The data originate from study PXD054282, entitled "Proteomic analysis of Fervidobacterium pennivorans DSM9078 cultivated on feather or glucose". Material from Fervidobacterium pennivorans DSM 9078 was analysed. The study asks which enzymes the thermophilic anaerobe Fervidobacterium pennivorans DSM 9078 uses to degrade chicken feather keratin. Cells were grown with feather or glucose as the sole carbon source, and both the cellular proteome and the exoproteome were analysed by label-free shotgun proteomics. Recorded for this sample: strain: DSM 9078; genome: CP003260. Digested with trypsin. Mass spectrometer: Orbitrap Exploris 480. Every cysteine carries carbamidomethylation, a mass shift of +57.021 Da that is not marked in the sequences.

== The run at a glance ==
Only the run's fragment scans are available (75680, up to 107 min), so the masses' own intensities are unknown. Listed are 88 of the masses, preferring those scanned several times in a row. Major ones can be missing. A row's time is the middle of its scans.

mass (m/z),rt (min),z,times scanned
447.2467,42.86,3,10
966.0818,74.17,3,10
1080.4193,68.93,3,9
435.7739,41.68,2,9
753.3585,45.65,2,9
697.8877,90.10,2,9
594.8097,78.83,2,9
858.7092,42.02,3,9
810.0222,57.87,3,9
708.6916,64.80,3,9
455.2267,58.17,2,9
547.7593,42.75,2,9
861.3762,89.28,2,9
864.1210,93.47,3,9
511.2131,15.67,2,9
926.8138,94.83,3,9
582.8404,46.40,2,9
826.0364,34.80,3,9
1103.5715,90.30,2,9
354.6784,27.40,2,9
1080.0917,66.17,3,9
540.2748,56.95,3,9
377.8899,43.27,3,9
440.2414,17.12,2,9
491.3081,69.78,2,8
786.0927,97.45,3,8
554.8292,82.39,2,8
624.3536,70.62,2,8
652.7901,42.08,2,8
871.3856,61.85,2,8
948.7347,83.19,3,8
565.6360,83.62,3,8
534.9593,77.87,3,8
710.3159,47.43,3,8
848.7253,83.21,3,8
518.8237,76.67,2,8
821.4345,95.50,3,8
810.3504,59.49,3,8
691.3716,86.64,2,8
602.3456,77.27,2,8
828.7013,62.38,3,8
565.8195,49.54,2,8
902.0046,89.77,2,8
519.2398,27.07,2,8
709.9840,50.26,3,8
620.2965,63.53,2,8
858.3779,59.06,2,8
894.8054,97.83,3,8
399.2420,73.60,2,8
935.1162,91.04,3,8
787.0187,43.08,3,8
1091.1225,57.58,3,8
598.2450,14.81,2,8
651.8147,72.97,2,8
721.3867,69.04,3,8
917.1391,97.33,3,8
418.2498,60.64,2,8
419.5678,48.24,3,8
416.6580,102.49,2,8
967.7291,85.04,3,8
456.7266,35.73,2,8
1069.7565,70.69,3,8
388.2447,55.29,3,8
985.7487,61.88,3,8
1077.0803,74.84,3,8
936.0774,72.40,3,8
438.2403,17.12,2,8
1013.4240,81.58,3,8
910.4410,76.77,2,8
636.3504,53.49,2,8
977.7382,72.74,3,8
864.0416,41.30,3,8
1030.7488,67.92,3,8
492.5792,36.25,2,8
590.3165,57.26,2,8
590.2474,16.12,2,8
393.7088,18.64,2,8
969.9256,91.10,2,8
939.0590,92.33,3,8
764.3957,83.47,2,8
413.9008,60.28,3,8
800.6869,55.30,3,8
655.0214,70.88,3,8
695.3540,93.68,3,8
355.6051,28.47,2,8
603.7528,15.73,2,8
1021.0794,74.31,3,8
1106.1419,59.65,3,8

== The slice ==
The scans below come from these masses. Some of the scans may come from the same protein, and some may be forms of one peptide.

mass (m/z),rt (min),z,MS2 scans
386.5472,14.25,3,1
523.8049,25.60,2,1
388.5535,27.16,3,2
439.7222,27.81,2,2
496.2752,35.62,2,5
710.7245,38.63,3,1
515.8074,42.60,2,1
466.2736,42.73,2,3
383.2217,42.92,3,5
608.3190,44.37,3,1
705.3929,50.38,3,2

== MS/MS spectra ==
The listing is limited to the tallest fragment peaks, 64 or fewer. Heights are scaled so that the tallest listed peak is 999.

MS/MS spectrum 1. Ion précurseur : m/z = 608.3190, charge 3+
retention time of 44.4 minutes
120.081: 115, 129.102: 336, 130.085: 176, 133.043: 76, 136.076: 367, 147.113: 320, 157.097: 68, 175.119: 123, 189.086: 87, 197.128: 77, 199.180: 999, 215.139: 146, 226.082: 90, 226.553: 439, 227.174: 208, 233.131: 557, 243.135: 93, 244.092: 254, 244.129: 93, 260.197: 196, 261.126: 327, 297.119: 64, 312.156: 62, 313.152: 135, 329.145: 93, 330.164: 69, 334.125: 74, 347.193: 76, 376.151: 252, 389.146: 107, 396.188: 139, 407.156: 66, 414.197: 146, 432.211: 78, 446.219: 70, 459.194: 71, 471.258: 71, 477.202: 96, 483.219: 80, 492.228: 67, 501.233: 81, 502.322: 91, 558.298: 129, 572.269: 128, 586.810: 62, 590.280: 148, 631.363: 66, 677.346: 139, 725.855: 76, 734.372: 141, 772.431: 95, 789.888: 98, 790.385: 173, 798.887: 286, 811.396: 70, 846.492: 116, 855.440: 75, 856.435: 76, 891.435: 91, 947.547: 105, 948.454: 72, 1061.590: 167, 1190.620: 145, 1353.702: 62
Explained peaks:
147.113 → y1
260.197 → y2
502.322 → y4
631.363 → y5
846.492 → y7
947.547 → y8
1061.590 → y9
1190.620 → y10
1353.702 → y11
677.346 → y11^2
734.372 → y12^2
798.887 → y13^2
855.440 → y14^2
227.174 → b2
129.102 → y1-H2O
130.085 → y1-NH3
586.810 → y10-H2O^2
725.855 → y12-NH3^2
789.888 → y13-H2O^2
790.385 → y13-NH3^2
199.180 → a2
189.086 → TS internal
215.139 → IE-CO internal
226.082 → EN-H2O internal
243.135 → IE internal
244.092 → EN internal
389.146 → ENY-H2O internal
407.156 → ENY internal
136.076 → immonium Y
Putative peptide: IIENYENTSKEEILK (99%)
Protein: Phytoene dehydrogenase-like oxidoreductase (Ferpe_1066, H9UCD0)

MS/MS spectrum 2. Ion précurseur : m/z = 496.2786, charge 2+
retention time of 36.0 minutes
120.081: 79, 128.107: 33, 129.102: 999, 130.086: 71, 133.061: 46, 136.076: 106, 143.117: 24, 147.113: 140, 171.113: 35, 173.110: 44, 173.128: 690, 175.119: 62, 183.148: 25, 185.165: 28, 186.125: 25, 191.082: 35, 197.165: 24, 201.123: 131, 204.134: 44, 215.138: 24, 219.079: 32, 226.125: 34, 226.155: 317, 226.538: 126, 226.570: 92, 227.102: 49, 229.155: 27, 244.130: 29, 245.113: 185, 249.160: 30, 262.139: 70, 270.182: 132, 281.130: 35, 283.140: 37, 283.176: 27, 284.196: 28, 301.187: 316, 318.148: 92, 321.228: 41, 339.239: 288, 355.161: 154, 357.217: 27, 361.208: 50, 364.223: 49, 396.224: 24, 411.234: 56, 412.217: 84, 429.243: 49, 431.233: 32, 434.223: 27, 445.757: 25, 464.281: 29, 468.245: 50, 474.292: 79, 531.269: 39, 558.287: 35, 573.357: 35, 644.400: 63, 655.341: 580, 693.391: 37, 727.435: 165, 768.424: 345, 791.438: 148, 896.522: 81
Explained peaks:
147.113 → y1
262.139 → y2
361.208 → y3
474.292 → y4
573.357 → y5
644.400 → y6
791.438 → y7
396.224 → y7^2
445.757 → y8^2
201.123 → b2
129.102 → y1-H2O
130.086 → y1-NH3
244.130 → y2-H2O
245.113 → y2-NH3
727.435 → y7-CH4SO
364.223 → y7-CH4SO^2
173.128 → a2
464.281 → parent-CH4SO^2
284.196 → AVL internal
318.148 → VM[Oxidation]A internal
431.233 → M[Oxidation]AVL internal
Putative peptide: TVM[Oxidation]AVLVDK (99%)
Protein: Iron-only hydrogenase system regulator (Ferpe_0286, H9UA84)

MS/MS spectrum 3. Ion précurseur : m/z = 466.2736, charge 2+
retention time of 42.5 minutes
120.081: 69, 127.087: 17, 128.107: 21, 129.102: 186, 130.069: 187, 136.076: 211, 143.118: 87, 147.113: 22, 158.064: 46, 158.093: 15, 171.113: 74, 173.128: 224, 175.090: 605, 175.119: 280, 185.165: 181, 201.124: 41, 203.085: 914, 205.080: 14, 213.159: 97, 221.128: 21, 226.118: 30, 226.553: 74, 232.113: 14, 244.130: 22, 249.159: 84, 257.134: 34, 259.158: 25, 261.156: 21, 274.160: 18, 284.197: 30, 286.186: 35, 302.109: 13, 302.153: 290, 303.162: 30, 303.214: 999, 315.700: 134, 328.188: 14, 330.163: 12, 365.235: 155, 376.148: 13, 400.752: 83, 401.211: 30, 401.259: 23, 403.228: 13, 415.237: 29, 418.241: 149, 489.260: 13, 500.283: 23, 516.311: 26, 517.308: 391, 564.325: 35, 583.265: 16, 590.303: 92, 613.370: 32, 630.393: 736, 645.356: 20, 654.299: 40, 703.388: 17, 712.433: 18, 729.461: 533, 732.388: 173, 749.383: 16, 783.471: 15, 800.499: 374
Explained peaks:
175.119 → y1
303.214 → y2
418.241 → y3
517.308 → y4
259.158 → y4^2
630.393 → y5
315.700 → y5^2
729.461 → y6
365.235 → y6^2
800.499 → y7
400.752 → y7^2
203.085 → b2
302.153 → b3
415.237 → b4
158.093 → y1-NH3
286.186 → y2-NH3
401.211 → y3-NH3
500.283 → y4-NH3
613.370 → y5-NH3
712.433 → y6-NH3
783.471 → y7-NH3
175.090 → a2
274.160 → a3
143.118 → AV-CO internal
171.113 → AV internal
185.165 → VL-CO internal
213.159 → VL internal
244.130 → DK internal
284.197 → AVL internal
328.188 → LVD internal
Putative peptide: MAVLVDKR (99%)
Protein: Iron-only hydrogenase system regulator (Ferpe_0286, H9UA84)

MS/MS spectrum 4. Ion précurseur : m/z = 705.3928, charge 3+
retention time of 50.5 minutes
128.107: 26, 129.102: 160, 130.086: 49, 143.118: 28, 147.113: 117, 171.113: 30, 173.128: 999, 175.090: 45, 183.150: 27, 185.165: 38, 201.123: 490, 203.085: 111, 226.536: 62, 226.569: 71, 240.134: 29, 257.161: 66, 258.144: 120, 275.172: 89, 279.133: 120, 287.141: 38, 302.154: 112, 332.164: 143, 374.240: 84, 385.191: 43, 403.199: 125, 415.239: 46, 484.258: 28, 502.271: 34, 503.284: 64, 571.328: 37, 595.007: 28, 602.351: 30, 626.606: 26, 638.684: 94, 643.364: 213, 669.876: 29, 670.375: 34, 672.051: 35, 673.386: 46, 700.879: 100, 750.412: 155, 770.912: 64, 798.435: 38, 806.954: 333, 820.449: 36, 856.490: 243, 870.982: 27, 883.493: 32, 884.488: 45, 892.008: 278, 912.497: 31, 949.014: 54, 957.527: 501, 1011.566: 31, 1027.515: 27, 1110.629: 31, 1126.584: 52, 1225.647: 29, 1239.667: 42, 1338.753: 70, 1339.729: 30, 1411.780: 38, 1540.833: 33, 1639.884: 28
Explained peaks:
147.113 → y1
275.172 → y2
374.240 → y3
503.284 → y4
602.351 → y5
673.386 → y6
643.364 → y11^2
700.879 → y12^2
750.412 → y13^2
806.954 → y14^2
856.490 → y15^2
892.008 → y16^2
595.007 → y16^3
638.684 → y17^3
201.123 → b2
332.164 → b3
403.199 → b4
502.271 → b5
129.102 → y1-H2O
130.086 → y1-NH3
257.161 → y2-H2O
258.144 → y2-NH3
798.435 → y14-NH3^2
883.493 → y16-NH3^2
949.014 → y17-NH3^2
385.191 → b4-H2O
484.258 → b5-H2O
173.128 → a2
143.118 → AV-CO internal
171.113 → AV internal
175.090 → MA-CO internal
203.085 → MA internal
302.154 → VMA internal
415.239 → MAVL internal
Putative peptide: TVMAVLVDKREQAAVEVQK (99%)
Protein: Iron-only hydrogenase system regulator (Ferpe_0286, H9UA84)

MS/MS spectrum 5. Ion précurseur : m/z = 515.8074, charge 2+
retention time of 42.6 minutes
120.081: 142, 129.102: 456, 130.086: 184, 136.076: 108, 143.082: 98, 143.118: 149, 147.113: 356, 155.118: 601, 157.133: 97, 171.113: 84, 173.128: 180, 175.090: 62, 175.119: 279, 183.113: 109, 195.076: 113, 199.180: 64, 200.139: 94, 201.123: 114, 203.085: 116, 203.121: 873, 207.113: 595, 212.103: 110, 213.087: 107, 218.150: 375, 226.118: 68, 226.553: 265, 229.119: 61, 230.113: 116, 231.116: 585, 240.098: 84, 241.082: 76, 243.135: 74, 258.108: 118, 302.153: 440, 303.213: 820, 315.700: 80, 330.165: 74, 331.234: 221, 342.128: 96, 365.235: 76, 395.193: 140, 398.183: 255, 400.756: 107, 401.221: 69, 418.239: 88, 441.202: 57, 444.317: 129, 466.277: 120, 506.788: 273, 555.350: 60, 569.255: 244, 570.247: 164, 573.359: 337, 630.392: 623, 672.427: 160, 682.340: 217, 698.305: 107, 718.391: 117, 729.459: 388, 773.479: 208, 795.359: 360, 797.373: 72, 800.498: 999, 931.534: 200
Compared with scan 3, this peptide measures about 99.07 Da heavier. Shared peaks include that scan's y2, y3, y5, y5^2, y6, y6^2, y7 and y7^2. Moved by the same mass: scan 3's b2 to 302.153 (b3 here), b3 to 401.221 (b4 here).
Explained peaks:
175.119 → y1
303.213 → y2
418.239 → y3
630.392 → y5
315.700 → y5^2
729.459 → y6
365.235 → y6^2
800.498 → y7
400.756 → y7^2
931.534 → y8
466.277 → y8^2
231.116 → b2
302.153 → b3
401.221 → b4
203.121 → a2
143.118 → AV-CO internal
171.113 → AV internal
175.090 → MA-CO internal
203.085 → MA internal
Putative peptide: VMAVLVDKR (99%)
Protein: Iron-only hydrogenase system regulator (Ferpe_0286, H9UA84)

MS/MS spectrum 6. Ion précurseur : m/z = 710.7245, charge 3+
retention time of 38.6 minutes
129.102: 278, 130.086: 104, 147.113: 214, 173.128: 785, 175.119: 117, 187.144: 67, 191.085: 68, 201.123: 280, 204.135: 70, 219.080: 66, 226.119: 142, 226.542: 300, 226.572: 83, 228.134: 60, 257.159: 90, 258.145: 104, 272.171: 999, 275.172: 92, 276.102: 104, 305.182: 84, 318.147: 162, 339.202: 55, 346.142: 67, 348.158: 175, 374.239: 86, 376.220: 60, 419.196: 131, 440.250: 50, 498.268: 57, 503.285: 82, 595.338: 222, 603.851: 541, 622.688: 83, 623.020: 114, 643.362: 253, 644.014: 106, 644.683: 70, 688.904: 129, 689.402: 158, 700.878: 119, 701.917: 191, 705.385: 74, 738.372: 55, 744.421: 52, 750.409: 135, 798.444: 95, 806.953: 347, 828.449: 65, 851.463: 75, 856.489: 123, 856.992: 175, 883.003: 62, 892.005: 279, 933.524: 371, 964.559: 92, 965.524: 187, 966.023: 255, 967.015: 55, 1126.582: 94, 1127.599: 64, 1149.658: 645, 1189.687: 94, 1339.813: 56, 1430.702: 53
Against scan 4, the neutral mass is about 16.00 Da heavier. Shared peaks include that scan's y3, y4, y11^2, y12^2, y13^2, y14^2, y15^2 and y16^2. Shifted by that mass, divided by the ion's charge: that scan's b3 to 348.158, b4 to 419.196, y17^3 to 644.014.
Explained peaks:
147.113 → y1
275.172 → y2
374.239 → y3
503.285 → y4
744.421 → y7
643.362 → y11^2
700.878 → y12^2
750.409 → y13^2
806.953 → y14^2
856.489 → y15^2
892.005 → y16^2
965.524 → y17^2
644.014 → y17^3
201.123 → b2
348.158 → b3
419.196 → b4
129.102 → y1-H2O
130.086 → y1-NH3
257.159 → y2-H2O
258.145 → y2-NH3
798.444 → y14-NH3^2
883.003 → y16-H2O^2
933.524 → y17-CH4SO^2
173.128 → a2
318.147 → VM[Oxidation]A internal
856.992 → y15^2 iso1
966.023 → y17^2 iso1
Putative peptide: TVM[Oxidation]AVLVDKREQAAVEVQK (99%)
Protein: Iron-only hydrogenase system regulator (Ferpe_0286, H9UA84)

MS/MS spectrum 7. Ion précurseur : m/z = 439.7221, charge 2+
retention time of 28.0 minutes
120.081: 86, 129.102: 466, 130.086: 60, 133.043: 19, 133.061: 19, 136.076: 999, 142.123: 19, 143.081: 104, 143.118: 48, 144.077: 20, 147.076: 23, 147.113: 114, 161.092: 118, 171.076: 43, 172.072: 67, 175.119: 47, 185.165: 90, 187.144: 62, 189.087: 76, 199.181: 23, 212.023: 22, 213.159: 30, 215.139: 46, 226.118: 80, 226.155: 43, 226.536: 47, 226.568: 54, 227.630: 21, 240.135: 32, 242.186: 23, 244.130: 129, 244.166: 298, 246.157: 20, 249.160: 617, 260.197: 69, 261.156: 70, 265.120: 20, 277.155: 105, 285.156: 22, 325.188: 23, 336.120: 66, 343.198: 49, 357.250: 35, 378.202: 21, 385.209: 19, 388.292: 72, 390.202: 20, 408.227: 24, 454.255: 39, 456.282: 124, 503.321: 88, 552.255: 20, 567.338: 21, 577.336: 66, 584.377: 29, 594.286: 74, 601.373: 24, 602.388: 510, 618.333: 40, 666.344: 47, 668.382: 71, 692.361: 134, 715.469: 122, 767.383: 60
Explained peaks:
147.113 → y1
261.156 → y2
408.227 → y3
594.286 → y5
172.072 → b2
285.156 → b3
129.102 → y1-H2O
130.086 → y1-NH3
244.130 → y2-NH3
144.077 → a2
120.081 → immonium F
Putative peptide: NGIGEFNK (90%)
Protein: Phytoene dehydrogenase-like oxidoreductase (Ferpe_1066, H9UCD0)
Likely also present: YIVDKLK (2+), giving y2 260.197, b2 277.155, y3 388.292, y4 503.321, y5 602.388, y6 715.469

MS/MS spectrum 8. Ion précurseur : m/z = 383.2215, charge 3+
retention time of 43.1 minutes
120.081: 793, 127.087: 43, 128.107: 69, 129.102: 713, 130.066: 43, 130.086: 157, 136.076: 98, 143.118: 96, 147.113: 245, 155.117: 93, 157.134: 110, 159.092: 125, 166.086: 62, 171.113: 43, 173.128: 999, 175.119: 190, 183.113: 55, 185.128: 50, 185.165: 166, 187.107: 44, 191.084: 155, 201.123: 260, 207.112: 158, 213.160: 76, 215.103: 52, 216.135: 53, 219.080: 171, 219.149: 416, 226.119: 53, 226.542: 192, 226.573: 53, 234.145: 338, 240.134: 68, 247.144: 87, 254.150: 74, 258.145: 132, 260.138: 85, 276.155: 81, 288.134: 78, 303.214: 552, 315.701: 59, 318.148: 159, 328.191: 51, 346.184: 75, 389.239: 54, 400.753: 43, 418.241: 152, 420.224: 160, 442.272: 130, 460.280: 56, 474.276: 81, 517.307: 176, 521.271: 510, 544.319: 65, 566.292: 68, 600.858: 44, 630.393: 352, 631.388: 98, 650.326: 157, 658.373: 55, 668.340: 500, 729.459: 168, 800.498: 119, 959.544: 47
Compared with scan 2, the neutral mass is about 156.10 Da heavier. The peaks in common include that scan's b2. Moved by the same mass: scan 2's y1 to 303.214 (y2 here), y2 to 418.241 (y3 here), y3 to 517.307 (y4 here), y4 to 630.393 (y5 here), y5 to 729.459 (y6 here).
Explained peaks:
175.119 → y1
303.214 → y2
418.241 → y3
517.307 → y4
630.393 → y5
315.701 → y5^2
729.459 → y6
800.498 → y7
400.753 → y7^2
474.276 → y8^2
201.123 → b2
442.272 → y8-CH4SO^2
183.113 → b2-H2O
173.128 → a2
318.148 → VM[Oxidation]A internal
Putative peptide: TVM[Oxidation]AVLVDKR (99%)
Protein: Iron-only hydrogenase system regulator (Ferpe_0286, H9UA84)

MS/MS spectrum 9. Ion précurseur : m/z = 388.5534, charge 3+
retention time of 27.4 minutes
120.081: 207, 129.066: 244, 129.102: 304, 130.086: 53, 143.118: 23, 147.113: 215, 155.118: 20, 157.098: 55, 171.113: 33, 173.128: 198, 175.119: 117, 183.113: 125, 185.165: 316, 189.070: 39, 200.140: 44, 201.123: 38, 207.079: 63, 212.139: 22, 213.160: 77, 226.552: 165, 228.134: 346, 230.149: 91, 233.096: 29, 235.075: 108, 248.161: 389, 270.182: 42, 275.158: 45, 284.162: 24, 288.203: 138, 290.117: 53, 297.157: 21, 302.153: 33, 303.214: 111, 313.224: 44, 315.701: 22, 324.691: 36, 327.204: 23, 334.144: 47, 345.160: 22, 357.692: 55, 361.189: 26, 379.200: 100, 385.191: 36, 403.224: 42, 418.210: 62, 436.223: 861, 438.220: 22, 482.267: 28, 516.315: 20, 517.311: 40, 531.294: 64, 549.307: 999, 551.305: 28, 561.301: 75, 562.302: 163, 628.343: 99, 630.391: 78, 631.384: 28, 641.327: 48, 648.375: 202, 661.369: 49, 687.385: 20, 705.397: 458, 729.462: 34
Explained peaks:
175.119 → y1
303.214 → y2
517.311 → y4
630.391 → y5
315.701 → y5^2
729.462 → y6
482.267 → y8^2
201.123 → b2
183.113 → b2-H2O
173.128 → a2
Putative peptide: TVM[Dioxidation]AVLVDKR (40%) or none of these (60%)
Protein: Iron-only hydrogenase system regulator (Ferpe_0286, H9UA84), if the peptide is right

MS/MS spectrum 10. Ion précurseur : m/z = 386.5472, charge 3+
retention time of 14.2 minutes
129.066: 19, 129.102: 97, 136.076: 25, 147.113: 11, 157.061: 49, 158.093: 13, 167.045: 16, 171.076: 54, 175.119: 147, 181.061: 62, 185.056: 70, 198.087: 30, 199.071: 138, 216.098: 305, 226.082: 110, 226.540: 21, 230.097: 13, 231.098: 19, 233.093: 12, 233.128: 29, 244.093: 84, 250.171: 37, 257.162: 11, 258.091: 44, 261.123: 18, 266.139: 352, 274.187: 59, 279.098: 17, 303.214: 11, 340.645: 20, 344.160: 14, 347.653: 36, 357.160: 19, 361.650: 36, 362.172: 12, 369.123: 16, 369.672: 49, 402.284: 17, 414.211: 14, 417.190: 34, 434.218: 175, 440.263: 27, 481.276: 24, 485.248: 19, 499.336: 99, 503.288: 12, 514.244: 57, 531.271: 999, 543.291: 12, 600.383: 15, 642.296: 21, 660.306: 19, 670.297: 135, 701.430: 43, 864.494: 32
Explained peaks: no ion series assigned
Putative peptide: unassigned

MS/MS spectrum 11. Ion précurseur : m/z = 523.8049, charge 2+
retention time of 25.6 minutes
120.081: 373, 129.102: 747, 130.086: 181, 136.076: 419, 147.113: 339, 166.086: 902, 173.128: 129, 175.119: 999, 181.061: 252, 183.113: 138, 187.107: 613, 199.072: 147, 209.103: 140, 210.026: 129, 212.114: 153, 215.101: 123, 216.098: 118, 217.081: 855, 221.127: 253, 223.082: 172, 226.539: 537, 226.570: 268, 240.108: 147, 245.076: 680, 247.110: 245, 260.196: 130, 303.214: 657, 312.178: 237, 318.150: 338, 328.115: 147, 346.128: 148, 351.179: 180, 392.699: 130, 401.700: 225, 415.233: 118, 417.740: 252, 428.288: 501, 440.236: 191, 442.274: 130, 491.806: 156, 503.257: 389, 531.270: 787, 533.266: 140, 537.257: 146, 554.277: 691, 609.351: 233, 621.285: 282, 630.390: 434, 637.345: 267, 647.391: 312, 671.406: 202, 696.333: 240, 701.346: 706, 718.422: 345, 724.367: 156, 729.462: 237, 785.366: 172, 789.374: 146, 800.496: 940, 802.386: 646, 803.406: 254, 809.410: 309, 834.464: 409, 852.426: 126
Relative to scan 5, the neutral mass is about 15.99 Da heavier. Recurring here: scan 5's y1, y2, y5, y6 and y7. Shifted by that mass: that scan's b2 to 247.110, b3 to 318.150.
Explained peaks:
175.119 → y1
303.214 → y2
630.390 → y5
729.462 → y6
800.496 → y7
247.110 → b2
318.150 → b3
183.113 → b2-CH4SO
491.806 → parent-CH4SO^2
Putative peptide: VM[Oxidation]AVLVDKR (99%)
Protein: Iron-only hydrogenase system regulator (Ferpe_0286, H9UA84)

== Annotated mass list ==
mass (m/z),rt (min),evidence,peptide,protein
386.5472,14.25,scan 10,unknown,-
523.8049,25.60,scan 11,VM[Oxidation]AVLVDKR,Iron-only hydrogenase system regulator (H9UA84)
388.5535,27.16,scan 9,TVM[Dioxidation]AVLVDKR (only a guess),"Iron-only hydrogenase system regulator (H9UA84), if the peptide is right"
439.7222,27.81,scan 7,NGIGEFNK,Phytoene dehydrogenase-like oxidoreductase (H9UCD0)
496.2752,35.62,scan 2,TVM[Oxidation]AVLVDK,Iron-only hydrogenase system regulator (H9UA84)
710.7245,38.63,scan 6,TVM[Oxidation]AVLVDKREQAAVEVQK,Iron-only hydrogenase system regulator (H9UA84)
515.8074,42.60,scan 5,VMAVLVDKR,Iron-only hydrogenase system regulator (H9UA84)
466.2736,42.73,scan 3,MAVLVDKR,Iron-only hydrogenase system regulator (H9UA84)
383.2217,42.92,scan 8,TVM[Oxidation]AVLVDKR,Iron-only hydrogenase system regulator (H9UA84)
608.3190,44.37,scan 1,IIENYENTSKEEILK,Phytoene dehydrogenase-like oxidoreductase (H9UCD0)
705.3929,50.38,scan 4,TVMAVLVDKREQAAVEVQK,Iron-only hydrogenase system regulator (H9UA84)

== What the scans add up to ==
- Scans 1 and 7: 2 peptides of Phytoene dehydrogenase-like oxidoreductase (Ferpe_1066, H9UCD0). These scans cover residues 350-357 and 363-377 of its 533 residues.
- Scans 2, 3, 4, 5, 6, 8 and 11: 5 peptides of Iron-only hydrogenase system regulator (Ferpe_0286, H9UA84). These scans cover residues 9-27 of its 89 residues. Scan 9 may belong here too.